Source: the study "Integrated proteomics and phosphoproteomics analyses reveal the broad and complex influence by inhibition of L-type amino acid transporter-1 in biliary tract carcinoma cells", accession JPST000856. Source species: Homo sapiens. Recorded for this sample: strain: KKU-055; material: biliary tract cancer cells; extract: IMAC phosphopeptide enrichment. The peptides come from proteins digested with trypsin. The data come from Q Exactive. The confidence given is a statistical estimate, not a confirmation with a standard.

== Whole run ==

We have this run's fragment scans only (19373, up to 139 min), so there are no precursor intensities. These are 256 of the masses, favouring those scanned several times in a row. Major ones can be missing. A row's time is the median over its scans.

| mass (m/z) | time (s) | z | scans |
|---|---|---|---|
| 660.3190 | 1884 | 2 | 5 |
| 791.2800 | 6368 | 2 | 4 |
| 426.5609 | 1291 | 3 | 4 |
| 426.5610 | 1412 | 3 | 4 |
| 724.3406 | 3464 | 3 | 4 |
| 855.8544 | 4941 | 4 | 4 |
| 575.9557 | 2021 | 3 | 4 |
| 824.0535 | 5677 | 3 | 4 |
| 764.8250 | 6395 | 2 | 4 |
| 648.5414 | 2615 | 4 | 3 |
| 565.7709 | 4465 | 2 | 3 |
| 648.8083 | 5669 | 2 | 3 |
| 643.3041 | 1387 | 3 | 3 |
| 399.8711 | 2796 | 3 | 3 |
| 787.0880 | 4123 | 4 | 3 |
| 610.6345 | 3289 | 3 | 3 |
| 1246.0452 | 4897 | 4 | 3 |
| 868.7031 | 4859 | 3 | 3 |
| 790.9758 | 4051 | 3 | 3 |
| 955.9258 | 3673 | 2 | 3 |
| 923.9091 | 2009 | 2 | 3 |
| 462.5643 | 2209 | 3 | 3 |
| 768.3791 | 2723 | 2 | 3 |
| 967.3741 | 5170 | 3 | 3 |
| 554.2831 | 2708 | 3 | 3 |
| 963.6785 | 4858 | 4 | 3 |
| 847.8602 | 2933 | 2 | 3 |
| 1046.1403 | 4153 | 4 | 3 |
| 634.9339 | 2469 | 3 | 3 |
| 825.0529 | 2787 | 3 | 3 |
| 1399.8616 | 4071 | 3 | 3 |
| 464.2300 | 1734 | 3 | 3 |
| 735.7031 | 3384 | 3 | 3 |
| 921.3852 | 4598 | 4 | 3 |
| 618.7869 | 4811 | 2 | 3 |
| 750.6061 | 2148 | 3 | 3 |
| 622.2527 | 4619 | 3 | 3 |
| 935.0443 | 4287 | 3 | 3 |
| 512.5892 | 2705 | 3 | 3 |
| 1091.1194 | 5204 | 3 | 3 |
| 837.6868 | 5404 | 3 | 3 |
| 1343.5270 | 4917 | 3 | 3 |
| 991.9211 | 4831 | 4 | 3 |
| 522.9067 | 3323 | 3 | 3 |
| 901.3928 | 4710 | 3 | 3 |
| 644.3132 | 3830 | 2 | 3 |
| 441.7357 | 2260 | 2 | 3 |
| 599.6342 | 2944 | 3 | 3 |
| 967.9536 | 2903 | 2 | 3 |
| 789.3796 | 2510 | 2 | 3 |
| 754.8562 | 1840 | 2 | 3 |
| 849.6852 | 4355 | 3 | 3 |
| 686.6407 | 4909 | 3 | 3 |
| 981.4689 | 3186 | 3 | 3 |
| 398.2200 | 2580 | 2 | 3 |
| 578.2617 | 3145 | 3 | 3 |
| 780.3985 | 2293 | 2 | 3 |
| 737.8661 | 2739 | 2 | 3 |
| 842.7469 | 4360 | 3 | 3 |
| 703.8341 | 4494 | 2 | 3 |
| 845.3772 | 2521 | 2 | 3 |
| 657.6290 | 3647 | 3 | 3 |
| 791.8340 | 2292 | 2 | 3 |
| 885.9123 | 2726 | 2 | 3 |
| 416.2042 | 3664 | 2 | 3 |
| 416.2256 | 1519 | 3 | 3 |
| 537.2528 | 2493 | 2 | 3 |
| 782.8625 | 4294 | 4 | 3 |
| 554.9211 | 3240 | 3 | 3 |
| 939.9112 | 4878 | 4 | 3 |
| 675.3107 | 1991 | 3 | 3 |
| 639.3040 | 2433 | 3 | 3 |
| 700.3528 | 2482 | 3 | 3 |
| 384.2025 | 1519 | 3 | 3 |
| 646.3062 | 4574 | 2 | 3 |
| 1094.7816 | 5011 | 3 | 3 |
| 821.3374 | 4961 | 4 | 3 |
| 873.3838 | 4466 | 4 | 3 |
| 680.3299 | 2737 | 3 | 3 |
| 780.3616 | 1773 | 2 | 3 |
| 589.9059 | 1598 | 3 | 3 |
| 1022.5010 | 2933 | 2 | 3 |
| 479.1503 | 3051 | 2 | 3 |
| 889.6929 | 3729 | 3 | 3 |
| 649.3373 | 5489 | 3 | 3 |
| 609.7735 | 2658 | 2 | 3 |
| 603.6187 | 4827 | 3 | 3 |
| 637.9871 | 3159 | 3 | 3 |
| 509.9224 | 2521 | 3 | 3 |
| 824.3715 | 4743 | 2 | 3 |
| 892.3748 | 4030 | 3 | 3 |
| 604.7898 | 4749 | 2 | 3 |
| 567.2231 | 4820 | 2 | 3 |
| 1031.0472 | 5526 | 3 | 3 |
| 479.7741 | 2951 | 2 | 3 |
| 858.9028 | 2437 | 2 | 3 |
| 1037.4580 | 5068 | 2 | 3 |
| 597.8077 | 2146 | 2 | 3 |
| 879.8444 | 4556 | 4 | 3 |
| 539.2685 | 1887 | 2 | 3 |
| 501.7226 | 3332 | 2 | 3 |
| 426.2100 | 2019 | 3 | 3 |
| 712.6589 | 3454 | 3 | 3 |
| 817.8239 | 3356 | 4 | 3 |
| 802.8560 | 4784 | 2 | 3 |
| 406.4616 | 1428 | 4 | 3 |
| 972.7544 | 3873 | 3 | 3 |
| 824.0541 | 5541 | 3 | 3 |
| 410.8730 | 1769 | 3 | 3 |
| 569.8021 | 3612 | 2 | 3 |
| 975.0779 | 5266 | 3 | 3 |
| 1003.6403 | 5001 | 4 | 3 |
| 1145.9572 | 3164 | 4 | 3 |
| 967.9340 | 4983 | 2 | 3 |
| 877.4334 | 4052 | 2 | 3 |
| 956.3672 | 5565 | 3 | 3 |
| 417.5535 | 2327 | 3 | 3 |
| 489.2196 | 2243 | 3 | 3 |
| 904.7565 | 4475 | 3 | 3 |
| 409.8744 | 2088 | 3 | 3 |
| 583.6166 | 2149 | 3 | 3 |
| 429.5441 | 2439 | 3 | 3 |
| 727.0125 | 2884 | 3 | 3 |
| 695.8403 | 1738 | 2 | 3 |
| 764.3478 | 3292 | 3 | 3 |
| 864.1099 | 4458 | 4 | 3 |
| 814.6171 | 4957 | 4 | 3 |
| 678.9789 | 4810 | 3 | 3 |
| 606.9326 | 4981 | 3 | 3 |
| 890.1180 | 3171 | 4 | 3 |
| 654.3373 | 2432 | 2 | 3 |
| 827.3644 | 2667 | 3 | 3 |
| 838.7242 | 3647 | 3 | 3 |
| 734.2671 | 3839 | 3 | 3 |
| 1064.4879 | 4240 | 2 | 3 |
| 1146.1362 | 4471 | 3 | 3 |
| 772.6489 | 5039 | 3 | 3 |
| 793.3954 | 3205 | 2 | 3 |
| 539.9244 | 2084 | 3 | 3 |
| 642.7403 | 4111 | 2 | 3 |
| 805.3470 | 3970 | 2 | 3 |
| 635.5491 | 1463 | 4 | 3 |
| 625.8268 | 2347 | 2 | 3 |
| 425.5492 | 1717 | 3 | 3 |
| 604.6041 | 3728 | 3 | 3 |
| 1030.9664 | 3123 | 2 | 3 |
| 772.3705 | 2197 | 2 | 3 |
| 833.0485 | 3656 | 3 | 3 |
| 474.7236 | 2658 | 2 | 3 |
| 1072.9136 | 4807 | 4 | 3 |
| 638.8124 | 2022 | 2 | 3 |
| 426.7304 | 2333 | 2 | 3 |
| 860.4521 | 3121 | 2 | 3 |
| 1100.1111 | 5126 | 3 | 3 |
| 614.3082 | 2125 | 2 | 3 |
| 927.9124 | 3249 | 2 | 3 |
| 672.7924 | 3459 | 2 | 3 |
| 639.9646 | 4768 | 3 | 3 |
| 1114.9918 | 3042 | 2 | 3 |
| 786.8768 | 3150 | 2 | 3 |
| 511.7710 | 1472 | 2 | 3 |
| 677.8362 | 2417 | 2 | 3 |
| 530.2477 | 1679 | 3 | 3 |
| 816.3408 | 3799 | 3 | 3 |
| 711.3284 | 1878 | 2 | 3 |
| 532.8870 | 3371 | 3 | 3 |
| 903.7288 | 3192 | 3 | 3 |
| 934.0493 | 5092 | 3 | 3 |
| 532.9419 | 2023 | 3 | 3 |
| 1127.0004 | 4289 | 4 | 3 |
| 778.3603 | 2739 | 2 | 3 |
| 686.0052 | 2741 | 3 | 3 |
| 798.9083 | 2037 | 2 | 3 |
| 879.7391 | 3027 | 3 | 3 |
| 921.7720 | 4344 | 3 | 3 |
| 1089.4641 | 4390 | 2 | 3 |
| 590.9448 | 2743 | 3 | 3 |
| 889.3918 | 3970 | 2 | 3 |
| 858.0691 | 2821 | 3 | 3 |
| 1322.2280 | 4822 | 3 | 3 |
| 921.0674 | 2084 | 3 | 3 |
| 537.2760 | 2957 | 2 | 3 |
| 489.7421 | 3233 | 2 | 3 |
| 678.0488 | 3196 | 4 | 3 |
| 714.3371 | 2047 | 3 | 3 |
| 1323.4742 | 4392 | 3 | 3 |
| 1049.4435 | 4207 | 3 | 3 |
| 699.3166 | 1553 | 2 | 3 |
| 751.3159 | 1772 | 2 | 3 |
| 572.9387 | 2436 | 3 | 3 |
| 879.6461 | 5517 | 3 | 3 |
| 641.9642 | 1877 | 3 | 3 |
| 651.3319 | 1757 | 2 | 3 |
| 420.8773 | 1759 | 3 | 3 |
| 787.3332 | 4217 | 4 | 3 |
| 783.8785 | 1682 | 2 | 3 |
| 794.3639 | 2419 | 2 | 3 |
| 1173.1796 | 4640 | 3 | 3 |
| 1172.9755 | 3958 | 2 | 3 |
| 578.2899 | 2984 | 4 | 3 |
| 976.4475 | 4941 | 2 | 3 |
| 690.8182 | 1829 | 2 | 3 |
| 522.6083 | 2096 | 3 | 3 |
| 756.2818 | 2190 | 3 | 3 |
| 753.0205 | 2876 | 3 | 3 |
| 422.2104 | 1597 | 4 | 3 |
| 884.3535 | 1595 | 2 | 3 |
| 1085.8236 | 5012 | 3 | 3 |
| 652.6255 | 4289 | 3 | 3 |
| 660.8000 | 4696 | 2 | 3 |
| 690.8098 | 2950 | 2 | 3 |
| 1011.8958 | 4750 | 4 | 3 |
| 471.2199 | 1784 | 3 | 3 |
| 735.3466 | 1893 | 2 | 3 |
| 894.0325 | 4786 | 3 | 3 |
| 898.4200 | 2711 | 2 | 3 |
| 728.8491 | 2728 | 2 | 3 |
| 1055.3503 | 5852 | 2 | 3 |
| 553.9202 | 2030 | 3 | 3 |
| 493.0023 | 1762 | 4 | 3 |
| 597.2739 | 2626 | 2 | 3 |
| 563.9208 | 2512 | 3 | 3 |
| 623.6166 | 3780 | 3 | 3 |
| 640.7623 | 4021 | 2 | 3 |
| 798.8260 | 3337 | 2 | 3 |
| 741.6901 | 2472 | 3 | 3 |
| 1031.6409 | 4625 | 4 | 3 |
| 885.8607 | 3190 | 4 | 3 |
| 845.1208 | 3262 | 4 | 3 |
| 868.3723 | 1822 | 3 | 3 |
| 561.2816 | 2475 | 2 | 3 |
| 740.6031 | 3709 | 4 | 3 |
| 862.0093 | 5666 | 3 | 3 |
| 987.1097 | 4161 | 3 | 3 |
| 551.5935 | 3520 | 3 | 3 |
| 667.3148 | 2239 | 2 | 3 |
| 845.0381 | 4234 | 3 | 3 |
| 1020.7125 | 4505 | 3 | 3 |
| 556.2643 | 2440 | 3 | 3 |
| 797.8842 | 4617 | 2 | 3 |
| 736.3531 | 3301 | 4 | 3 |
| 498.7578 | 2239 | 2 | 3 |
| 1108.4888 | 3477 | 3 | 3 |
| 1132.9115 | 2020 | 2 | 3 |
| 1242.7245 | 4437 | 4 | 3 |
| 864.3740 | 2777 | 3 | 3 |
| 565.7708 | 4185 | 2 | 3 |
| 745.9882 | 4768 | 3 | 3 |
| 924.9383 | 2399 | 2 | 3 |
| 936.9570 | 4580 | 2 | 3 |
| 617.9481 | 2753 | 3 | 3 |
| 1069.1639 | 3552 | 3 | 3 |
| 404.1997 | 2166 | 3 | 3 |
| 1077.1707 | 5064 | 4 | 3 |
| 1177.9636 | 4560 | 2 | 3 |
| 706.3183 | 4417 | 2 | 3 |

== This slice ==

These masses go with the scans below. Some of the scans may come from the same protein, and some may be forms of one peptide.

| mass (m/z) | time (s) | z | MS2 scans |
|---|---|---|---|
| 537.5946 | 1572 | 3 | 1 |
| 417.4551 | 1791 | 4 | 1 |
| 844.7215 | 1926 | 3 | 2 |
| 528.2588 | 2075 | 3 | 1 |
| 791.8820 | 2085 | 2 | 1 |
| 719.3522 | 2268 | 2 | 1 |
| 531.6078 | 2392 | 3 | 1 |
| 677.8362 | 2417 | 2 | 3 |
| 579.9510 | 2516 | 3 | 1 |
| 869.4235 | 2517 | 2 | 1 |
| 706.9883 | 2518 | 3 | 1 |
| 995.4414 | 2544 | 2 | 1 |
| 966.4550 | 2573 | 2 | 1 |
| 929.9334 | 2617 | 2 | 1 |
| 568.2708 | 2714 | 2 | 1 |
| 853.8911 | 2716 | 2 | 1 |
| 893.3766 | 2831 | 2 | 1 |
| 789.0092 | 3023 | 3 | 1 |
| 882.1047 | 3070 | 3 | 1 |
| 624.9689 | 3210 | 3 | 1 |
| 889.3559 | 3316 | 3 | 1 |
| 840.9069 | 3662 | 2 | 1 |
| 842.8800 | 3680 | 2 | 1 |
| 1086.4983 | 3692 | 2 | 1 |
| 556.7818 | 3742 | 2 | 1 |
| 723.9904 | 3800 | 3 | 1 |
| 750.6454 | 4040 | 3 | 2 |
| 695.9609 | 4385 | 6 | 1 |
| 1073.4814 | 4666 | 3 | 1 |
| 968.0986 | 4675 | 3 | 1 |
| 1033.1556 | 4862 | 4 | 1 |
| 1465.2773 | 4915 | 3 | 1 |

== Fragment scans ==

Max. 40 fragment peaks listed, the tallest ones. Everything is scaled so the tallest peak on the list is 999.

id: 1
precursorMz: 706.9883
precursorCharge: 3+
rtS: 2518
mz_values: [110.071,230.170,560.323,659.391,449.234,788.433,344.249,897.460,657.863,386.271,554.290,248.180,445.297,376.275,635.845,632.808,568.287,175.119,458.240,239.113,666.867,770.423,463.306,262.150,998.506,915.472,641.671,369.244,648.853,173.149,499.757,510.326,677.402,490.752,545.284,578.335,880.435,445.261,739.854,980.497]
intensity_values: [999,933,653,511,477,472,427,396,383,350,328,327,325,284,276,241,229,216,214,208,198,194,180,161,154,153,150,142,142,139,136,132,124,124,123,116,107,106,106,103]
Best candidate: [+229.1629]-RPS[+79.9663]TEDTHEVDS[+79.9663]K[+229.1629]
Reliability: tentative
Next best: [+229.1629]-RPST[+79.9663]EDTHEVDS[+79.9663]K[+229.1629] [doubtful]; [+229.1629]-RPSTEDT[+79.9663]HEVDS[+79.9663]K[+229.1629] [doubtful]
The fragments leave the site open.
From: Transient receptor potential cation channel subfamily M member 7 (TRPM7, Q96QT4)
Assigned peaks, assuming the first: 110.071 (Imm-H), 230.170 (whole tag), 239.113 (int(TH)), 376.275 (y1), 386.271 (b1), 445.297 (y2-H3PO4), 449.234 (b6-H3PO4++), 499.757 (b7-H3PO4++), 560.323 (y3-H3PO4), 568.287 (b8-H3PO4++), 632.808 (b9-H3PO4++), 659.391 (y4-H3PO4), 739.854 (b11-H3PO4++), 788.433 (y5-H3PO4), 897.460 (b6-H3PO4), 998.506 (b7-H3PO4)

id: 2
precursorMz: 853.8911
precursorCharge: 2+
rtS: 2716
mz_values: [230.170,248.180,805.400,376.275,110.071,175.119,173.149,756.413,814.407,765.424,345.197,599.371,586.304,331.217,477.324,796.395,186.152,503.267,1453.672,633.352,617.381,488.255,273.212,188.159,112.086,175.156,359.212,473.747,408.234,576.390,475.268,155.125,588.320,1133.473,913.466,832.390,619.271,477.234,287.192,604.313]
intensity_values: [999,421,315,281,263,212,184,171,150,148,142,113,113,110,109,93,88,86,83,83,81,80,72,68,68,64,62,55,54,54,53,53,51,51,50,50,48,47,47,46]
Best candidate: [+229.1629]-DC[+57.0215]NS[+79.9663]ESEVTK[+229.1629]
Reliability: tentative
Next best: [+229.1629]-DC[+57.0215]NSES[+79.9663]EVTK[+229.1629] [doubtful]
The fragments leave the site open.
From: Uncharacterized protein KIAA0232 (KIAA0232, Q92628)
Assigned peaks, assuming the first: 230.170 (whole tag), 345.197 (b1), 376.275 (y1), 477.234 (a2), 477.324 (y2), 576.390 (y3), 619.271 (b3)

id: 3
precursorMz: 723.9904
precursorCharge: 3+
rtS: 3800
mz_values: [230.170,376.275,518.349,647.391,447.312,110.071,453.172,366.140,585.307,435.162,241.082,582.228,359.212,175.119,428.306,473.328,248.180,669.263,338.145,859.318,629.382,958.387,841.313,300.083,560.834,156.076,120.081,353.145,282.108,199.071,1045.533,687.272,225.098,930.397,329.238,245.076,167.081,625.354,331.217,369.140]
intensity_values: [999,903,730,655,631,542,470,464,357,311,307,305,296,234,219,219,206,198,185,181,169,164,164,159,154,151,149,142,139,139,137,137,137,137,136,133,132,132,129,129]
Best candidate: [+42.0106]-ADHSFSDGVPS[+79.9663]DSVEAAK[+229.1629]
Reliability: tentative
Next best: [+42.0106]-ADHSFSDGVPSDS[+79.9663]VEAAK[+229.1629] [tentative]
The fragments leave the site open.
From: Nucleosome assembly protein 1-like 4 (NAP1L4, Q99733)
Assigned peaks, assuming the first: 110.071 (Imm-H), 120.081 (Imm-F), 225.098 (int(HS)), 230.170 (whole tag), 338.145 (a3), 366.140 (b3), 376.275 (y1), 435.162 (b4-H2O), 447.312 (y2), 453.172 (b4), 518.349 (y3), 582.228 (b5-H2O), 629.382 (y4-H2O), 647.391 (y4), 669.263 (b6-H2O), 687.272 (b6), 841.313 (b8-H2O), 859.318 (b8), 930.397 (a9), 958.387 (b9)

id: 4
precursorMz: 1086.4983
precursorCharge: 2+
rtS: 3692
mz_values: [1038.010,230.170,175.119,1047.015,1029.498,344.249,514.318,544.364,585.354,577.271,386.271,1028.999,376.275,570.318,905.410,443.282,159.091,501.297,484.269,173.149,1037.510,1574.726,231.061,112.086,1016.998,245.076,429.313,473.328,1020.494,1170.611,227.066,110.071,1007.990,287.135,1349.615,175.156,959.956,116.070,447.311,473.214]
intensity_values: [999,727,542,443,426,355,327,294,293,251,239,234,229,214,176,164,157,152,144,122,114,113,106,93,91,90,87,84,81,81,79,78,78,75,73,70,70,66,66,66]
Best candidate: [+229.1629]-RDS[+79.9663]GVGSGLEAQESWER
Reliability: leaning
Next best: [+229.1629]-RDSGVGS[+79.9663]GLEAQESWER [doubtful]
The fragments leave the site open.
From: Sterol regulatory element-binding protein cleavage-activating protein (SCAP, Q12770)
Assigned peaks, assuming the first: 112.086 (Imm-R-NH3), 159.091 (Imm-W), 175.119 (y1), 230.170 (whole tag), 287.135 (y2-NH3), 386.271 (b1), 473.214 (y3-NH3), 484.269 (b2-NH3), 501.297 (b2), 570.318 (b3-H3PO4), 577.271 (y4), 905.410 (y7), 1037.510 (parent-H3PO4++)

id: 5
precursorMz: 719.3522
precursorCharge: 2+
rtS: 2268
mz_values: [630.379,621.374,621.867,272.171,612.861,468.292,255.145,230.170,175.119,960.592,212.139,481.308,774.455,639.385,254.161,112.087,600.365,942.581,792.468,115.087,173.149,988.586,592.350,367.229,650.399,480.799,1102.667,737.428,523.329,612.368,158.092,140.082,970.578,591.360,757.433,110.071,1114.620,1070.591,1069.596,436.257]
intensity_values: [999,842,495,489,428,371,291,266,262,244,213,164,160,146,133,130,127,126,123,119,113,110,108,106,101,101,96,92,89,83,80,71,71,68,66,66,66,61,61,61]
Best candidate: [+229.1629]-HRS[+79.9663]LS[+79.9663]PVPR
Reliability: confident
Next best: none close
From: BCLAF1 and THRAP3 family member 3 (BCLAF3, A2AJT9)
Assigned peaks: 110.071 (Imm-H), 112.087 (Imm-R-NH3), 158.092 (y1-NH3), 175.119 (y1), 230.170 (whole tag), 254.161 (y2-H2O), 255.145 (y2-NH3), 272.171 (y2), 367.229 (b1), 468.292 (y4), 523.329 (b2), 592.350 (b3-H3PO4), 650.399 (y6-H3PO4)

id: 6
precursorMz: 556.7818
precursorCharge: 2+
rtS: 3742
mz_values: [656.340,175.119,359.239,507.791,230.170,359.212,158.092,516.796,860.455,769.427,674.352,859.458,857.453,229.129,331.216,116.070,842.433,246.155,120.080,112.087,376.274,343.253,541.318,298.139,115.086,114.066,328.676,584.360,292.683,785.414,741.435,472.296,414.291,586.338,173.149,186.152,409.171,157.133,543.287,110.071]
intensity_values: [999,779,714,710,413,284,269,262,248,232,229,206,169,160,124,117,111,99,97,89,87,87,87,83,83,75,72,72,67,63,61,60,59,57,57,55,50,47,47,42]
Best candidate: [+229.1629]-ELS[+79.9663]DLAR
Reliability: tentative
Next best: [+229.1629]-EIS[+79.9663]DIAR [tentative]
The I/L forms fit the peaks equally well.
From: Centrosomal protein of 290 kDa (CEP290, O15078) (or a close relative)
Assigned peaks, assuming the first: 112.087 (Imm-R-NH3), 158.092 (y1-NH3), 175.119 (y1), 229.129 (y2-NH3), 230.170 (whole tag), 246.155 (y2), 331.216 (a1), 359.212 (b1), 359.239 (y3), 472.296 (b2), 507.791 (parent-H3PO4++), 541.318 (b3-H3PO4), 543.287 (y5-H3PO4), 656.340 (b4-H3PO4), 769.427 (b5-H3PO4)

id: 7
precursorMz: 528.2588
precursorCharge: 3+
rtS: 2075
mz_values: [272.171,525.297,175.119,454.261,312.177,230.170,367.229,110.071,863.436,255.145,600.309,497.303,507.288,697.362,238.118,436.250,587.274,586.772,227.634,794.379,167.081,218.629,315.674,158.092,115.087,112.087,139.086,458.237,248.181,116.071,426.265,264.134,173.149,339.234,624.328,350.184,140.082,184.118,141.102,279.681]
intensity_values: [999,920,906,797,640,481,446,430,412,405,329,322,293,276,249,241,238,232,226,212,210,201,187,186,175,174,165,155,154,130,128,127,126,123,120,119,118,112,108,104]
Best candidate: [+229.1629]-HSAPPS[+79.9663]PAAGEPR
Reliability: confident
Next best: none close
From: Protein phosphatase 1 regulatory subunit 3F (PPP1R3F, Q6ZSY5)
Assigned peaks: 110.071 (Imm-H), 112.087 (Imm-R-NH3), 158.092 (y1-NH3), 175.119 (y1), 184.118 (b1++), 218.629 (b2-H2O++), 227.634 (b2++), 230.170 (whole tag), 255.145 (y2-NH3), 272.171 (y2), 339.234 (a1), 367.229 (b1), 426.265 (a2), 436.250 (b2-H2O), 454.261 (b2), 458.237 (y4), 497.303 (a3), 507.288 (b3-H2O), 525.297 (b3), 600.309 (y6), 697.362 (y7), 863.436 (y9-H3PO4)

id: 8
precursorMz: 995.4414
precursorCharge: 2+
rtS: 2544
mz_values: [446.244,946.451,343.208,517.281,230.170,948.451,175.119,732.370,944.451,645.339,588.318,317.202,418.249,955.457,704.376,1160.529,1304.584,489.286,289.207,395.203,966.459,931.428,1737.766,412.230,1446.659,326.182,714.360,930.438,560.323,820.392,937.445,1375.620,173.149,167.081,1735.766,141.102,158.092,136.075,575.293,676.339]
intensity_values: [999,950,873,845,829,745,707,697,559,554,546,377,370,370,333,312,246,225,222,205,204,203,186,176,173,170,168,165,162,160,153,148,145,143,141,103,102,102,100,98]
Best candidate: [+229.1629]-SEAAGSPDQGSTYS[+79.9663]PAR
Reliability: confident
Next best: none close
From: Chloride channel CLIC-like protein 1 (CLCC1, Q96S66)
Assigned peaks: 136.075 (Imm-Y), 158.092 (y1-NH3), 175.119 (y1), 230.170 (whole tag), 289.207 (a1), 317.202 (b1), 326.182 (y3-NH3), 343.208 (y3), 412.230 (y4-H3PO4), 418.249 (a2), 446.244 (b2), 489.286 (a3), 517.281 (b3), 560.323 (a4), 575.293 (y5-H3PO4), 588.318 (b4), 645.339 (b5), 676.339 (y6-H3PO4), 704.376 (a6), 714.360 (b6-H2O), 732.370 (b6), 820.392 (y8-H3PO4), 944.451 (b8), 946.451 (parent-H3PO4++), 948.451 (y9-H3PO4), 1160.529 (y11-H3PO4), 1304.584 (y13-H3PO4), 1375.620 (y14-H3PO4), 1446.659 (y15-H3PO4)

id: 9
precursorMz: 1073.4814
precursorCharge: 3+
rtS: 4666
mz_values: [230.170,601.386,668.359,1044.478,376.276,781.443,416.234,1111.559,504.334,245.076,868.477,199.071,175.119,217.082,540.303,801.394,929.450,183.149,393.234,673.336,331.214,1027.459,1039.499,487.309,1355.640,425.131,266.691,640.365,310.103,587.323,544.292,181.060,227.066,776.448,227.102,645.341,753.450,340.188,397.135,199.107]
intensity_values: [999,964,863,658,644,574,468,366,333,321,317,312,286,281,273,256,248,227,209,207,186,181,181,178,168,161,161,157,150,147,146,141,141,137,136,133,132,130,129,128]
Best candidate: [+229.1629]-ADQEQQDPLEYLQS[+79.9663]DEEDDEK[+229.1629]R
Reliability: leaning
Next best: [+229.1629]-ADQEQQDPLEY[+79.9663]LQSDEEDDEK[+229.1629]R [doubtful]
The fragments leave the site open.
From: Zinc finger protein 367 (ZNF367, Q7RTV3)
Assigned peaks, assuming the first: 175.119 (y1), 230.170 (whole tag), 266.691 (y2++), 331.214 (y3++), 340.188 (int(PLE)), 416.234 (b2), 544.292 (b3), 645.341 (a4), 673.336 (b4), 776.448 (y4), 801.394 (b5), 929.450 (b6), 1027.459 (b7-NH3), 1044.478 (b7)

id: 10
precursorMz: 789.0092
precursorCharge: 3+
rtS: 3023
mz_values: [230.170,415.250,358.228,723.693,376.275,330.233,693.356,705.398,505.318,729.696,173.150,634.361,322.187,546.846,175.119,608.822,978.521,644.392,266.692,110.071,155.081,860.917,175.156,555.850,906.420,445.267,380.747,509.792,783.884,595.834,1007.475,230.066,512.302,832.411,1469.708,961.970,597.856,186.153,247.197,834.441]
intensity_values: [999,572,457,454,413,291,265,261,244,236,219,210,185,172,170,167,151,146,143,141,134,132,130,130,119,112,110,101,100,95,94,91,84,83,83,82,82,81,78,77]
Best candidate: [+229.1629]-QGPPC[+57.0215]S[+79.9663]DS[+79.9663]EEEVERK[+229.1629]
Reliability: confident
Next best: none close
From: Ribosomal RNA-processing protein 8 (RRP8, O43159)
Assigned peaks: 230.170 (whole tag), 266.692 (y2++), 330.233 (a1), 358.228 (b1), 376.275 (y1), 380.747 (y4++), 415.250 (b2), 445.267 (y5++), 509.792 (y6++), 512.302 (b3), 608.822 (y8-H3PO4++), 644.392 (y3-NH3)

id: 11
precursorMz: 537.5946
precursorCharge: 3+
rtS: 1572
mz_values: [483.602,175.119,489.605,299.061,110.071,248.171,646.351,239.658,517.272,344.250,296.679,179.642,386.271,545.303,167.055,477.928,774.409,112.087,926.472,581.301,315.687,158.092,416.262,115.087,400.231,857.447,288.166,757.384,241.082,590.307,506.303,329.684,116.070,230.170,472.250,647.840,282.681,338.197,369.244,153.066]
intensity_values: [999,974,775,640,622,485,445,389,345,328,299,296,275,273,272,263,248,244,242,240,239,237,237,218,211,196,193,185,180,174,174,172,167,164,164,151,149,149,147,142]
Best candidate: [+229.1629]-RHS[+79.9663]M[+15.9949]QTEQIR
Reliability: confident
Next best: none close
From: Ankyrin repeat domain-containing protein 34A (ANKRD34A, Q69YU3)
Assigned peaks: 110.071 (Imm-H), 112.087 (Imm-R-NH3), 158.092 (y1-NH3), 175.119 (y1), 230.170 (whole tag), 296.679 (b3-H3PO4++), 386.271 (b1), 416.262 (y3), 506.303 (b2-NH3), 545.303 (y4), 646.351 (y5), 757.384 (y6-NH3), 774.409 (y6), 857.447 (y7-CH4SO)

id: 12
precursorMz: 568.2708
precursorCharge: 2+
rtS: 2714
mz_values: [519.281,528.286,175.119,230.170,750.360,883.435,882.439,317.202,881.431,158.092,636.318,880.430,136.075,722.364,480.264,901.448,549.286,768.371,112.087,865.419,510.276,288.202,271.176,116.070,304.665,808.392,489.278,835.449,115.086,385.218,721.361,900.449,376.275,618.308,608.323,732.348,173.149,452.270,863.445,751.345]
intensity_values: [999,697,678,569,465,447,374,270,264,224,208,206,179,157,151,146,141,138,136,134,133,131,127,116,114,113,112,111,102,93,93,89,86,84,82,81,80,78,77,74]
Best candidate: [+229.1629]-SYS[+79.9663]SNLR
Reliability: fairly confident
Next best: none close
From: Protein mono-ADP-ribosyltransferase PARP8 (PARP8, Q8N3A8)
Assigned peaks: 112.087 (Imm-R-NH3), 136.075 (Imm-Y), 158.092 (y1-NH3), 175.119 (y1), 230.170 (whole tag), 271.176 (y2-NH3), 288.202 (y2), 317.202 (b1), 385.218 (y3-NH3), 452.270 (a2), 480.264 (b2), 489.278 (y4), 519.281 (parent-H3PO4++), 549.286 (b3-H3PO4), 636.318 (b4-H3PO4), 721.361 (y6-H3PO4), 750.360 (b5-H3PO4), 863.445 (b6-H3PO4)

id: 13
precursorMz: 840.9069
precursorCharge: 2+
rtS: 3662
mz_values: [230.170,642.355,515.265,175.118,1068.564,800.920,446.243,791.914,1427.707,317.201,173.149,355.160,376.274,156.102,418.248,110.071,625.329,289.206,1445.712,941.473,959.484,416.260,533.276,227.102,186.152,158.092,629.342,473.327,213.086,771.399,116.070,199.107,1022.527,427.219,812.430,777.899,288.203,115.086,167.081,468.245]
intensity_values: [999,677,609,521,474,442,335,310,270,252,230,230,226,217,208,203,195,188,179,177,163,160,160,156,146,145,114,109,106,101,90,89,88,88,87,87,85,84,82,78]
Best candidate: unassigned

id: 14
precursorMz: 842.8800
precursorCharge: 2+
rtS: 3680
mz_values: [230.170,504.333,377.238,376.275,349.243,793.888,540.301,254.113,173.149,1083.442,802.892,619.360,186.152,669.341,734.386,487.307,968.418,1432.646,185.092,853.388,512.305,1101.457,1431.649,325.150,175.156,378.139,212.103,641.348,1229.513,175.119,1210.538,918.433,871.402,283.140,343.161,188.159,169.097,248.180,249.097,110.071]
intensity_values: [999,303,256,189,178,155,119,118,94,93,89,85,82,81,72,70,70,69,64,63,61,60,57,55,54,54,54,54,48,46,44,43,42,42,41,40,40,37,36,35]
Best candidate: [+229.1629]-FYES[+79.9663]DDDQK[+229.1629]
Reliability: confident
Next best: none close
From: AP-3 complex subunit beta-1 (AP3B1, O00203)
Assigned peaks: 230.170 (whole tag), 349.243 (a1), 376.275 (y1), 377.238 (b1), 487.307 (y2-NH3), 504.333 (y2), 512.305 (a2), 540.301 (b2), 619.360 (y3), 641.348 (a3), 669.341 (b3), 734.386 (y4), 793.888 (parent-H3PO4++), 853.388 (b5-H3PO4), 918.433 (y6-H3PO4), 968.418 (b6-H3PO4), 1083.442 (b7-H3PO4), 1210.538 (y8-H3PO4)

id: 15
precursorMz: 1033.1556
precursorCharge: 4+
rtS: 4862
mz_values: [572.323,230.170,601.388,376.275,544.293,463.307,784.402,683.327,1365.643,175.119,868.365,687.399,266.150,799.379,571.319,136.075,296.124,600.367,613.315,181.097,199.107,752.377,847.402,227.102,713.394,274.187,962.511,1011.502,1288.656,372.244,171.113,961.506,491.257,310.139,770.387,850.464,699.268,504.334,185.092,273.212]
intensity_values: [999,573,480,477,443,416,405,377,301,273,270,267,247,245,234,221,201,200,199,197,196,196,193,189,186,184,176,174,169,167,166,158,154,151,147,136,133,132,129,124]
Best candidate: [+229.1629]-AAGDS[+79.9663]GEDS[+79.9663]DDS[+79.9663]DYENLIDPTEPSNSEYSHSK[+229.1629]
Reliability: doubtful
Next best: [+229.1629]-AAGDS[+79.9663]GEDS[+79.9663]DDSDYENLIDPTEPS[+79.9663]NSEYSHSK[+229.1629] [doubtful]; [+229.1629]-AAGDS[+79.9663]GEDS[+79.9663]DDSDYENLIDPTEPSNS[+79.9663]EYSHSK[+229.1629] [doubtful]; [+229.1629]-AAGDS[+79.9663]GEDSDDSDYENLIDPT[+79.9663]EPSNS[+79.9663]EYSHSK[+229.1629] [doubtful]
The fragments leave the site open.
From: BRISC complex subunit Abraxas 2 (ABRAXAS2, Q15018), if the peptide is right
Assigned peaks, assuming the first: 136.075 (Imm-Y), 230.170 (whole tag), 273.212 (a1), 372.244 (b2), 376.275 (y1), 463.307 (y2), 544.293 (b4), 600.367 (y3), 613.315 (b5-H3PO4), 687.399 (y4), 799.379 (b7-H3PO4), 850.464 (y5)

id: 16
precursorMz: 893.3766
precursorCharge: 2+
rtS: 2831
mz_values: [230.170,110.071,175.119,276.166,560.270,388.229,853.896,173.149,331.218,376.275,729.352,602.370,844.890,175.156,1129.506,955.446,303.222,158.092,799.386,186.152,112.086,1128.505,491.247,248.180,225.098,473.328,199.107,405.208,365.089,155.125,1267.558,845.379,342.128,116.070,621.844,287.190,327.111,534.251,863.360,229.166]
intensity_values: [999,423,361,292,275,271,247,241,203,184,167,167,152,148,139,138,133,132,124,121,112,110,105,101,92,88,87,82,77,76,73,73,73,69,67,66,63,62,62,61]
Best candidate: [+229.1629]-TC[+57.0215]S[+79.9663]PWSHSEETR
Reliability: confident
Next best: none close
From: Uncharacterized protein KIAA0232 (KIAA0232, Q92628)
Assigned peaks: 110.071 (Imm-H), 112.086 (Imm-R-NH3), 158.092 (y1-NH3), 175.119 (y1), 230.170 (whole tag), 276.166 (y2), 303.222 (a1), 331.218 (b1), 405.208 (y3), 491.247 (b2), 534.251 (y4), 560.270 (b3-H3PO4), 845.379 (y7), 1128.505 (y9), 1129.506 (y9 isotope)

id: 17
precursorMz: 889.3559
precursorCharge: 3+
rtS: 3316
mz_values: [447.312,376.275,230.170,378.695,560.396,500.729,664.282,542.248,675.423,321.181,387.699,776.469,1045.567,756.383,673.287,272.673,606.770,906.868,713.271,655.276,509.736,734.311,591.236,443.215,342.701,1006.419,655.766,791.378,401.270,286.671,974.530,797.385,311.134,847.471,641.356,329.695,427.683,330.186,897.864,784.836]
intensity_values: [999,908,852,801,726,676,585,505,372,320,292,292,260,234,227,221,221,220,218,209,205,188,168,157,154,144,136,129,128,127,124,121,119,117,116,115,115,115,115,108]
Best candidate: [+229.1629]-GRES[+79.9663]DEDT[+79.9663]EDAS[+79.9663]ETDLAK[+229.1629]
Reliability: fairly confident
Next best: none close
From: Sin3 histone deacetylase corepressor complex component SDS3 (SUDS3, Q9H7L9)
Assigned peaks: 230.170 (whole tag), 286.671 (b3++), 321.181 (b4-H3PO4++), 376.275 (y1), 378.695 (b5-H3PO4++), 427.683 (b5++), 443.215 (b6-H3PO4++), 447.312 (y2), 500.729 (b7-H3PO4++), 560.396 (y3), 591.236 (b8-H3PO4++), 641.356 (b4-H3PO4), 675.423 (y4), 713.271 (b10-H3PO4++), 756.383 (b5-H3PO4), 776.469 (y5), 974.530 (y7-H3PO4), 1045.567 (y8-H3PO4)

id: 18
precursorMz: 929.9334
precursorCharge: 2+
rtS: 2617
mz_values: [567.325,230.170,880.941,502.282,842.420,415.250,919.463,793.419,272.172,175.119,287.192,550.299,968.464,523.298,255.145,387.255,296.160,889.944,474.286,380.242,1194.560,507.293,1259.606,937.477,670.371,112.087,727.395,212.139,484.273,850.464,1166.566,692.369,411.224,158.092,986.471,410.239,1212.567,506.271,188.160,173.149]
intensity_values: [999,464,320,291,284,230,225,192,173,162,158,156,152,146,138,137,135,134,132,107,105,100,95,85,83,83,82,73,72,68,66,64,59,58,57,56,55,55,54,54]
Best candidate: [+229.1629]-GQSPAGDGS[+79.9663]PEPPTPR
Reliability: confident
Next best: none close
From: Nucleolar protein 6 (NOL6, Q9H6R4)
Assigned peaks: 112.087 (Imm-R-NH3), 158.092 (y1-NH3), 175.119 (y1), 230.170 (whole tag), 255.145 (y2-NH3), 272.172 (y2), 287.192 (b1), 296.160 (int(PPT)), 387.255 (a2), 415.250 (b2), 474.286 (a3), 484.273 (b3-H2O), 502.282 (b3), 550.299 (y5-NH3), 567.325 (y5), 670.371 (b5), 727.395 (b6), 793.419 (y7), 842.420 (b7), 880.941 (parent-H3PO4++), 919.463 (y9-H3PO4), 968.464 (b9-H3PO4), 1194.560 (b11-H3PO4), 1259.606 (y13-H3PO4)

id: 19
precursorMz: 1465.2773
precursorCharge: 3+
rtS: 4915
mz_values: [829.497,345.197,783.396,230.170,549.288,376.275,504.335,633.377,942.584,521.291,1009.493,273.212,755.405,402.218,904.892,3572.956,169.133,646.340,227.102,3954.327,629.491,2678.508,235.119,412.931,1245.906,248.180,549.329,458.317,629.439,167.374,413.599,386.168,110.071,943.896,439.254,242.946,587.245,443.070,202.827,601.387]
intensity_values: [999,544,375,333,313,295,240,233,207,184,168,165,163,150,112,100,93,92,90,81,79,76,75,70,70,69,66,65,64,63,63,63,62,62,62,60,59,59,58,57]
Best candidate: none found

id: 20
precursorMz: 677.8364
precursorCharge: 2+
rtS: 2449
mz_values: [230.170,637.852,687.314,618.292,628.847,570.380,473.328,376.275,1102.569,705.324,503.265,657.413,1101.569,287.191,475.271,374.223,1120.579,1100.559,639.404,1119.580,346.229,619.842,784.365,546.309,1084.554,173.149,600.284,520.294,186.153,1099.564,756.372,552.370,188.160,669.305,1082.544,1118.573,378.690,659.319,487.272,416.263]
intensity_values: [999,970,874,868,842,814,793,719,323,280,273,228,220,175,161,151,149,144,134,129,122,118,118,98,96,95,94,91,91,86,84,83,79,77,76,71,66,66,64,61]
Best candidate: [+229.1629]-GSEDS[+79.9663]PPK[+229.1629]
Reliability: confident
Next best: none close
From: Phosphatidylserine synthase 1 (PTDSS1, P48651)
Assigned peaks: 230.170 (whole tag), 287.191 (b1), 346.229 (a2), 374.223 (b2), 376.275 (y1), 473.328 (y2), 475.271 (a3), 503.265 (b3), 552.370 (y3-H2O), 570.380 (y3), 600.284 (b4-H2O), 618.292 (b4), 628.847 (parent-H3PO4++), 639.404 (y4-H3PO4), 687.314 (b5-H3PO4), 784.365 (b6-H3PO4)

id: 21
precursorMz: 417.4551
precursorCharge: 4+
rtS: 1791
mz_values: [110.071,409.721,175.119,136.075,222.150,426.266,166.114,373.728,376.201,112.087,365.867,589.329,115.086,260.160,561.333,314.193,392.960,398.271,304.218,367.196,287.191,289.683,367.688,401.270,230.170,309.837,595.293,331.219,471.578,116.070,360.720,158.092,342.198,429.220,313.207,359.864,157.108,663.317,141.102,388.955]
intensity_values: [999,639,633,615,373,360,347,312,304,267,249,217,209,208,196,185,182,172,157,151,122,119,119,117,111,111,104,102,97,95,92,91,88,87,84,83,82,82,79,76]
Best candidate: [+229.1629]-GRYPDHS[+79.9663]VDRR
Reliability: confident
Next best: none close
From: Scaffold attachment factor B1 (SAFB, Q15424)
Assigned peaks: 110.071 (Imm-H), 112.087 (Imm-R-NH3), 136.075 (Imm-Y), 157.108 (y1-H2O), 158.092 (y1-NH3), 166.114 (y2++), 175.119 (y1), 222.150 (b2++), 230.170 (whole tag), 287.191 (b1), 313.207 (y2-H2O), 314.193 (y2-NH3), 331.219 (y2), 376.201 (y6-H3PO4++), 392.960 (parent-H3PO4++++), 409.721 (b5++), 426.266 (b2-NH3), 429.220 (y3-NH3), 589.329 (b3-NH3)

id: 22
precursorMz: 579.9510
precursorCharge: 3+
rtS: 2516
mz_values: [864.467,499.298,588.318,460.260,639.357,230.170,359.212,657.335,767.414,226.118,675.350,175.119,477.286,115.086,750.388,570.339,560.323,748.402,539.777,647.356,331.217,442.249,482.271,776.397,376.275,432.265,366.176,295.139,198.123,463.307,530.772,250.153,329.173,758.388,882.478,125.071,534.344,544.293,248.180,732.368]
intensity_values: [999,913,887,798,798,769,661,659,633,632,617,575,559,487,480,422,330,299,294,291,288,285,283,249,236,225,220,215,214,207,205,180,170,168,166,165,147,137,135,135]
Best candidate: [+229.1629]-ETQSTPQS[+79.9663]APQVR
Reliability: confident
Next best: none close
From: Ras GTPase-activating protein nGAP (RASAL2, Q9UJF2)
Assigned peaks: 175.119 (y1), 198.123 (int(PQ-CO)), 226.118 (int(PQ)), 230.170 (whole tag), 250.153 (y4++), 331.217 (a1), 359.212 (b1), 432.265 (a2), 442.249 (b2-H2O), 460.260 (b2), 482.271 (y4-NH3), 499.298 (y4), 560.323 (a3), 570.339 (y5), 588.318 (b3), 639.357 (y6-H3PO4), 647.356 (a4), 657.335 (b4-H2O), 675.350 (b4), 748.402 (a5), 758.388 (b5-H2O), 767.414 (y7-H3PO4), 776.397 (b5), 864.467 (y8-H3PO4)

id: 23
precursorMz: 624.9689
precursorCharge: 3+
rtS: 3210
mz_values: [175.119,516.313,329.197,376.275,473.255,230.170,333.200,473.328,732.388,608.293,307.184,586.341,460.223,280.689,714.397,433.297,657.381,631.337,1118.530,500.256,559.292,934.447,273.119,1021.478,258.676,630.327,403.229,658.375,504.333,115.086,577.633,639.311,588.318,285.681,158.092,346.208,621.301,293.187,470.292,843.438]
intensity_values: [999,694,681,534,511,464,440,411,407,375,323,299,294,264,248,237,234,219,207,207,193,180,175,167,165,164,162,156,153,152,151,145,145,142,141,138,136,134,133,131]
Best candidate: [+229.1629]-RTT[+79.9663]SPSSDTDLLDR
Reliability: tentative
Next best: [+229.1629]-RTTS[+79.9663]PSSDTDLLDR [doubtful]; [+229.1629]-RT[+79.9663]TSPSSDTDLLDR [doubtful]
The fragments leave the site open.
From: PHD finger protein 12 (PHF12, Q96QT6)
Assigned peaks, assuming the first: 158.092 (y1-NH3), 175.119 (y1), 230.170 (whole tag), 273.119 (y2-NH3), 285.681 (b3-H3PO4++), 329.197 (b4-H3PO4++), 403.229 (y3), 470.292 (b2-NH3), 516.313 (y4), 631.337 (y5), 657.381 (b4-H3PO4), 732.388 (y6), 934.447 (y8), 1021.478 (y9), 1118.530 (y10)

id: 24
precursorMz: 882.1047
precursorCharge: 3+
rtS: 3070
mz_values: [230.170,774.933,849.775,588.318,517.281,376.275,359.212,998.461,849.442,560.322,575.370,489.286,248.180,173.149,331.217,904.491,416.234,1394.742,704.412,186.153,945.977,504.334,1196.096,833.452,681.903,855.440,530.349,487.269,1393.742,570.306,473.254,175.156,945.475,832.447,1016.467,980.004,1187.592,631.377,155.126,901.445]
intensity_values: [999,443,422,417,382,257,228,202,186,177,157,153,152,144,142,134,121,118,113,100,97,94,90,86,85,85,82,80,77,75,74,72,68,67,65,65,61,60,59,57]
Best candidate: [+229.1629]-EGTAPS[+79.9663]EN[+0.9840]GETK[+229.1629]AEEAQK[+229.1629]
Reliability: fairly confident
Next best: none close
From: High mobility group nucleosome-binding domain-containing protein 3 (HMGN3, Q15651)
Assigned peaks: 230.170 (whole tag), 331.217 (a1), 359.212 (b1), 376.275 (y1), 416.234 (b2), 489.286 (a3), 504.334 (y2), 517.281 (b3), 530.349 (int(TK[+229.1629]A)), 560.322 (a4), 570.306 (b4-H2O), 575.370 (y3), 588.318 (b4), 631.377 (y7++), 681.903 (y8++), 704.412 (y4), 774.933 (y10++), 832.447 (y11++), 833.452 (y5), 849.442 (parent-H3PO4+++), 849.775 (parent-H3PO4+++ isotope), 904.491 (y6), 980.004 (y14-H3PO4++), 998.461 (b8-H3PO4)

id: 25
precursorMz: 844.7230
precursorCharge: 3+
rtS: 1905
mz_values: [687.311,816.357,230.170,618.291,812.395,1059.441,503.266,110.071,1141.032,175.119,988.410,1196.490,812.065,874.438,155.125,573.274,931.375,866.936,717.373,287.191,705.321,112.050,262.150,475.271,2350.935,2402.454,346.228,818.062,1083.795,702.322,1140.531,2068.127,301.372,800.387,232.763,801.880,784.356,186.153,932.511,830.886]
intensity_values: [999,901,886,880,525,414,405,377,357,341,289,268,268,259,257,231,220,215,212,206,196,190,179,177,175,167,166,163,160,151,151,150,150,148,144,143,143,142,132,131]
Compared with scan 20, this peptide measures about 1177.49 Da heavier. Recurring here: that scan's b1, b3 and b4.
Best candidate: [+229.1629]-GSEDS[+79.9663]PPK[+229.1629]HAGN[+0.9840]NESHSSR
Reliability: leaning
Next best: [+229.1629]-GSEDS[+79.9663]PPK[+229.1629]HAGNN[+0.9840]ESHSSR [doubtful]
From: Phosphatidylserine synthase 1 (PTDSS1, P48651)
Assigned peaks, assuming the first: 110.071 (Imm-H), 175.119 (y1), 230.170 (whole tag), 262.150 (y2), 287.191 (b1), 346.228 (a2), 475.271 (a3), 503.266 (b3), 573.274 (y5), 618.291 (b4), 687.311 (b5-H3PO4), 702.322 (y6), 812.065 (parent-H3PO4+++), 812.395 (parent-H3PO4+++ isotope), 816.357 (y7), 866.936 (b13-H3PO4++), 874.438 (y14++), 931.375 (y8), 988.410 (y9), 1059.441 (y10), 1196.490 (y11)

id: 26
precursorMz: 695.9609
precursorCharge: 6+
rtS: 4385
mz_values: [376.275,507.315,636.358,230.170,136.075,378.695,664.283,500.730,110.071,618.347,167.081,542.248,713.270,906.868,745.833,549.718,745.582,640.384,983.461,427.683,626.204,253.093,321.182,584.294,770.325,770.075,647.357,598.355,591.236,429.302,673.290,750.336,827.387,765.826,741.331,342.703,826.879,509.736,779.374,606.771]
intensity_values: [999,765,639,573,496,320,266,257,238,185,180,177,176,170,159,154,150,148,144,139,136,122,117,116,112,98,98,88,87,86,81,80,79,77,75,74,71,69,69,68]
Best candidate: [+229.1629]-GRES[+79.9663]DEDT[+79.9663]EDAS[+79.9663]ETDLAK[+229.1629]HDEEDYVEMK[+229.1629]
Reliability: doubtful
Next best: [+229.1629]-GRES[+79.9663]DEDT[+79.9663]EDASETDLAK[+229.1629]HDEEDY[+79.9663]VEMK[+229.1629] [doubtful]; [+229.1629]-GRES[+79.9663]DEDT[+79.9663]EDASET[+79.9663]DLAK[+229.1629]HDEEDYVEMK[+229.1629] [doubtful]
The fragments leave the site open.
From: Sin3 histone deacetylase corepressor complex component SDS3 (SUDS3, Q9H7L9), if the peptide is right
Assigned peaks, assuming the first: 110.071 (Imm-H), 136.075 (Imm-Y), 230.170 (whole tag), 253.093 (int(HD)), 321.182 (b4-H3PO4++), 376.275 (y1), 378.695 (b5-H3PO4++), 427.683 (b5++), 429.302 (int(AK[+229.1629])), 500.730 (b7-H3PO4++), 507.315 (y2), 549.718 (b7++), 591.236 (b8-H3PO4++), 618.347 (y3-H2O), 636.358 (y3), 713.270 (b10-H3PO4++)

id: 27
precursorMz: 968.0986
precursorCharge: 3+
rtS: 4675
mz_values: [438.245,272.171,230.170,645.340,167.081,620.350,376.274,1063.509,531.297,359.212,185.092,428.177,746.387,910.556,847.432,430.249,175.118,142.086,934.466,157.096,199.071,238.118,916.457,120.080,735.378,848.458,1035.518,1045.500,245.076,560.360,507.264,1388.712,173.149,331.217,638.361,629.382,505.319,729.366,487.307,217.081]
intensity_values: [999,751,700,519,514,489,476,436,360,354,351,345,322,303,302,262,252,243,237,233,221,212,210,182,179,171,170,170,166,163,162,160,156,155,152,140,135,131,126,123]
Best candidate: [+229.1629]-EATNTTSEPSAPS[+79.9663]QDLLDLSPS[+79.9663]PR
Reliability: tentative
Next best: [+229.1629]-EATNTTSEPS[+79.9663]APSQDLLDLSPS[+79.9663]PR [doubtful]; [+229.1629]-EATNTTSEPSAPSQDLLDLS[+79.9663]PS[+79.9663]PR [doubtful]
The fragments leave the site open.
From: TOM1-like protein 1 (TOM1L1, O75674)
Assigned peaks, assuming the first: 157.096 (int(PS-CO)), 167.081 (int(PS-H2O)), 175.118 (y1), 185.092 (int(PS)), 199.071 (int(SE-H2O)), 217.081 (int(SE)), 230.170 (whole tag), 272.171 (y2), 331.217 (a1), 359.212 (b1), 430.249 (b2), 438.245 (y4-H3PO4), 531.297 (b3), 638.361 (y6-H3PO4), 645.340 (b4), 729.366 (b5-NH3), 746.387 (b5), 847.432 (b6), 916.457 (b7-H2O), 934.466 (b7), 1035.518 (a8), 1045.500 (b8-H2O), 1063.509 (b8)

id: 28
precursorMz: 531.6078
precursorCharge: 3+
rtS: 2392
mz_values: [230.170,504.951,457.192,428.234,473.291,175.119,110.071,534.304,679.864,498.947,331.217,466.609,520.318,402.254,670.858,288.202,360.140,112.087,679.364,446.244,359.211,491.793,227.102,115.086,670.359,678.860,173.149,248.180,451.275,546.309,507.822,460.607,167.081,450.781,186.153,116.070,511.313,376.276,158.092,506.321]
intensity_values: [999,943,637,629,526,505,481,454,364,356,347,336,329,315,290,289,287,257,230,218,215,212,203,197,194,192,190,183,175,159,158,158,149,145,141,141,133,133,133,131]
Best candidate: unassigned

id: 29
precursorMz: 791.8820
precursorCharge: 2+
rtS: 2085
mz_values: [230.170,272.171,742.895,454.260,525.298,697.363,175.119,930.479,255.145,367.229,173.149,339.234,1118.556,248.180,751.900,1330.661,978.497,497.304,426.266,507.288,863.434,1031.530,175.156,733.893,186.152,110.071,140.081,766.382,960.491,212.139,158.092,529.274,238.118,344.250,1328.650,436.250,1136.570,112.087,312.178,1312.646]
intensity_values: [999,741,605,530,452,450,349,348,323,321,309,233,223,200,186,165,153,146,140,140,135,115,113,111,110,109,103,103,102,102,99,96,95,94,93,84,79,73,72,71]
Same neutral mass as scan 7, at another charge and at about the same time. The peaks in common include that scan's b1, b2, b3, y1, y2 and y7.
Best candidate: [+229.1629]-HSAPPS[+79.9663]PAAGEPR
Reliability: confident
Next best: none close
From: Protein phosphatase 1 regulatory subunit 3F (PPP1R3F, Q6ZSY5)
Assigned peaks: 110.071 (Imm-H), 112.087 (Imm-R-NH3), 158.092 (y1-NH3), 175.119 (y1), 230.170 (whole tag), 255.145 (y2-NH3), 272.171 (y2), 339.234 (a1), 367.229 (b1), 426.266 (a2), 436.250 (b2-H2O), 454.260 (b2), 497.304 (a3), 507.288 (b3-H2O), 525.298 (b3), 529.274 (y5), 697.363 (y7), 742.895 (parent-H3PO4++), 766.382 (y8-H3PO4), 863.434 (y9-H3PO4), 960.491 (y10-H3PO4), 1031.530 (y11-H3PO4), 1118.556 (y12-H3PO4)

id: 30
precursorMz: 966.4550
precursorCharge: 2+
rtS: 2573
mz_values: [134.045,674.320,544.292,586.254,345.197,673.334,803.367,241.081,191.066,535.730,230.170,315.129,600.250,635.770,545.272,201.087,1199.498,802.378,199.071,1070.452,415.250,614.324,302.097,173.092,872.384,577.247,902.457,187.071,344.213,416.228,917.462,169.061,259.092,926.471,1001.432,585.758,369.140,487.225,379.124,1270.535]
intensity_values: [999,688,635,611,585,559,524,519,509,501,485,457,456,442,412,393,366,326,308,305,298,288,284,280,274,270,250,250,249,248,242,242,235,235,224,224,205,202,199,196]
Best candidate: [+42.0106]-SGAGVAAGTRPPSS[+79.9663]PTPGSR
Reliability: doubtful
Next best: [+42.0106]-SGAGVAAGT[+79.9663]RPPSSPTPGSR [doubtful]; [+42.0106]-SGAGVAAGTRPPS[+79.9663]SPTPGSR [doubtful]
The fragments leave the site open.
From: Coiled-coil domain-containing protein 74A (CCDC74A, Q96AQ1) (or a close relative), if the peptide is right
Assigned peaks, assuming the first: 169.061 (b2-H2O), 187.071 (b2), 315.129 (b4), 416.228 (y4), 614.324 (y6), 917.462 (parent-H3PO4++)

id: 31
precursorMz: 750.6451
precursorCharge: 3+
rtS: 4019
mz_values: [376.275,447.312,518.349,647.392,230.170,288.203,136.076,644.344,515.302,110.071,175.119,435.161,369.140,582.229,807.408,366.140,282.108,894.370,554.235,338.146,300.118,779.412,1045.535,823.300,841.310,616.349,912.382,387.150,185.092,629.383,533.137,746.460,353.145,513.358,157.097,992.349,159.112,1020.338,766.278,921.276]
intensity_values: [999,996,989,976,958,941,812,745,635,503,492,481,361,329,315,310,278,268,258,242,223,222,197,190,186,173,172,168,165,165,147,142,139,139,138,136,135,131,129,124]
Best candidate: [+42.0106]-ADHS[+79.9663]FSDGVPS[+79.9663]DSVEAAK[+229.1629]
Reliability: tentative
Next best: [+42.0106]-ADHS[+79.9663]FS[+79.9663]DGVPSDSVEAAK[+229.1629] [doubtful]; [+42.0106]-ADHS[+79.9663]FSDGVPSDS[+79.9663]VEAAK[+229.1629] [doubtful]
The fragments leave the site open.
From: Nucleosome assembly protein 1-like 4 (NAP1L4, Q99733)
Assigned peaks, assuming the first: 110.071 (Imm-H), 157.097 (int(GV)), 230.170 (whole tag), 338.146 (a3), 366.140 (b3), 376.275 (y1), 435.161 (b4-H3PO4), 447.312 (y2), 518.349 (y3), 533.137 (b4), 582.229 (b5-H3PO4), 629.383 (y4-H2O), 647.392 (y4), 746.460 (y5), 841.310 (b8-H3PO4), 921.276 (b8-H2O), 1020.338 (b9-H2O)

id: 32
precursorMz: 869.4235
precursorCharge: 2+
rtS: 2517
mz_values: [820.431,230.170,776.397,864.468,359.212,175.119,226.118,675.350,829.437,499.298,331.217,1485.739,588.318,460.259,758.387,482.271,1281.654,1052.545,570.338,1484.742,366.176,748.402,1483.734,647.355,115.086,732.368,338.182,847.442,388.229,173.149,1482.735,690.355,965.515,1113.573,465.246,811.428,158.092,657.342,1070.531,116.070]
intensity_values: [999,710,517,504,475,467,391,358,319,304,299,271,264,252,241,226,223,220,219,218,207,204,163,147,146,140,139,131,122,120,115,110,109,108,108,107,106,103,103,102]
Same neutral mass as scan 22, in a different charge state and at about the same time. The peaks in common include that scan's b1, b2, b3, b4, b5, y1, y4 and y5.
Best candidate: [+229.1629]-ETQSTPQS[+79.9663]APQVR
Reliability: confident
Next best: none close
From: Ras GTPase-activating protein nGAP (RASAL2, Q9UJF2)
Assigned peaks: 158.092 (y1-NH3), 175.119 (y1), 226.118 (int(PQ)), 230.170 (whole tag), 331.217 (a1), 359.212 (b1), 460.259 (b2), 482.271 (y4-NH3), 499.298 (y4), 570.338 (y5), 588.318 (b3), 647.355 (a4), 657.342 (b4-H2O), 675.350 (b4), 748.402 (a5), 758.387 (b5-H2O), 776.397 (b5), 820.431 (parent-H3PO4++), 864.468 (y8-H3PO4), 965.515 (y9-H3PO4), 1052.545 (y10-H3PO4), 1070.531 (b8-H3PO4), 1281.654 (y12-H3PO4)

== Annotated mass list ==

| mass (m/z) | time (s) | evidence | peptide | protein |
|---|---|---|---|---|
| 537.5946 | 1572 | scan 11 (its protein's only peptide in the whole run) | [+229.1629]-RHS[+79.9663]M[+15.9949]QTEQIR | ANKRD34A (rests on one peptide) |
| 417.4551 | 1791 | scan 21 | [+229.1629]-GRYPDHS[+79.9663]VDRR | SAFB |
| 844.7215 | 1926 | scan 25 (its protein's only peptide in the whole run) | [+229.1629]-GSEDS[+79.9663]PPK[+229.1629]HAGN[+0.9840]NESHSSR (uncertain) | PTDSS1 (rests on one peptide) |
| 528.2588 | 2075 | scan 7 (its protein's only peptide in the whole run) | [+229.1629]-HSAPPS[+79.9663]PAAGEPR | PPP1R3F (rests on one peptide) |
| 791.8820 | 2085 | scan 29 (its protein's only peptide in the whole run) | [+229.1629]-HSAPPS[+79.9663]PAAGEPR | PPP1R3F (rests on one peptide) |
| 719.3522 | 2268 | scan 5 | [+229.1629]-HRS[+79.9663]LS[+79.9663]PVPR | BCLAF3 |
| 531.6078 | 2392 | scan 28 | unknown | - |
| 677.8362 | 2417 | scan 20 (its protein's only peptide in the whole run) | [+229.1629]-GSEDS[+79.9663]PPK[+229.1629] | PTDSS1 (rests on one peptide) |
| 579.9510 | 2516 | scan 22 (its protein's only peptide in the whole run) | [+229.1629]-ETQSTPQS[+79.9663]APQVR | RASAL2 (rests on one peptide) |
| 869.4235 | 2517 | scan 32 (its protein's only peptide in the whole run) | [+229.1629]-ETQSTPQS[+79.9663]APQVR | RASAL2 (rests on one peptide) |
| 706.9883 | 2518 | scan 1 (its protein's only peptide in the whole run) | [+229.1629]-RPS[+79.9663]TEDTHEVDS[+79.9663]K[+229.1629] (site uncertain) | TRPM7 (rests on one peptide) |
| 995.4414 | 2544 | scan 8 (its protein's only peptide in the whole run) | [+229.1629]-SEAAGSPDQGSTYS[+79.9663]PAR | CLCC1 (rests on one peptide) |
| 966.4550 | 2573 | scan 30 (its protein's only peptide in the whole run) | [+42.0106]-SGAGVAAGTRPPSS[+79.9663]PTPGSR (only a guess) | CCDC74A (or a close relative), if the peptide is right (rests on one peptide) |
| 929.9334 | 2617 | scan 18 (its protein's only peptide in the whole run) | [+229.1629]-GQSPAGDGS[+79.9663]PEPPTPR | NOL6 (rests on one peptide) |
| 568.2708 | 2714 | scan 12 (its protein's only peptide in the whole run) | [+229.1629]-SYS[+79.9663]SNLR | PARP8 (rests on one peptide) |
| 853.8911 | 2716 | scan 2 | [+229.1629]-DC[+57.0215]NS[+79.9663]ESEVTK[+229.1629] (site uncertain) | KIAA0232 |
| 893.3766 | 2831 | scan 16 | [+229.1629]-TC[+57.0215]S[+79.9663]PWSHSEETR | KIAA0232 |
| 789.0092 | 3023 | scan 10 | [+229.1629]-QGPPC[+57.0215]S[+79.9663]DS[+79.9663]EEEVERK[+229.1629] | RRP8 |
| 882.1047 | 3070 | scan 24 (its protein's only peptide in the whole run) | [+229.1629]-EGTAPS[+79.9663]EN[+0.9840]GETK[+229.1629]AEEAQK[+229.1629] | HMGN3 (rests on one peptide) |
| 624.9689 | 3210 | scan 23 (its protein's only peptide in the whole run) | [+229.1629]-RTT[+79.9663]SPSSDTDLLDR (site uncertain) | PHF12 (rests on one peptide) |
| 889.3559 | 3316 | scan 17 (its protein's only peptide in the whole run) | [+229.1629]-GRES[+79.9663]DEDT[+79.9663]EDAS[+79.9663]ETDLAK[+229.1629] | SUDS3 (rests on one peptide) |
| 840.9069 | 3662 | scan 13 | unknown | - |
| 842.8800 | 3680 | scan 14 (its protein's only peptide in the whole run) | [+229.1629]-FYES[+79.9663]DDDQK[+229.1629] | AP3B1 (rests on one peptide) |
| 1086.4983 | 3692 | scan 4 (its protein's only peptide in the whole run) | [+229.1629]-RDS[+79.9663]GVGSGLEAQESWER (site uncertain) | SCAP (rests on one peptide) |
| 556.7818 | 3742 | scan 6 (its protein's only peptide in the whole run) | [+229.1629]-ELS[+79.9663]DLAR (I or L uncertain) | CEP290 (or a close relative) (rests on one peptide) |
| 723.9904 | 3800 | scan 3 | [+42.0106]-ADHSFSDGVPS[+79.9663]DSVEAAK[+229.1629] (site uncertain) | NAP1L4 |
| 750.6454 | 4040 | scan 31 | [+42.0106]-ADHS[+79.9663]FSDGVPS[+79.9663]DSVEAAK[+229.1629] (site uncertain) | NAP1L4 |
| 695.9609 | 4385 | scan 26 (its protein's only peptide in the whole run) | [+229.1629]-GRES[+79.9663]DEDT[+79.9663]EDAS[+79.9663]ETDLAK[+229.1629]HDEEDYVEMK[+229.1629] (only a guess) | SUDS3, if the peptide is right (rests on one peptide) |
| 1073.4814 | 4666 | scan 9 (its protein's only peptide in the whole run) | [+229.1629]-ADQEQQDPLEYLQS[+79.9663]DEEDDEK[+229.1629]R (site uncertain) | ZNF367 (rests on one peptide) |
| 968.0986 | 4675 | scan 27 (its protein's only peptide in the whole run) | [+229.1629]-EATNTTSEPSAPS[+79.9663]QDLLDLSPS[+79.9663]PR (site uncertain) | TOM1L1 (rests on one peptide) |
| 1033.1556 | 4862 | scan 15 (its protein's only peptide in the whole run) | [+229.1629]-AAGDS[+79.9663]GEDS[+79.9663]DDS[+79.9663]DYENLIDPTEPSNSEYSHSK[+229.1629] (only a guess) | ABRAXAS2, if the peptide is right (rests on one peptide) |
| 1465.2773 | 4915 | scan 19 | unknown | - |

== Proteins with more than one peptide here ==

- Scans 2 and 16: 2 peptides of Uncharacterized protein KIAA0232 (KIAA0232, Q92628). These scans cover residues 224-233 and 710-721 of its 1395 residues.
- Scans 20 and 25: 2 peptides of Phosphatidylserine synthase 1 (PTDSS1, P48651). These scans cover residues 438-456 of its 473 residues.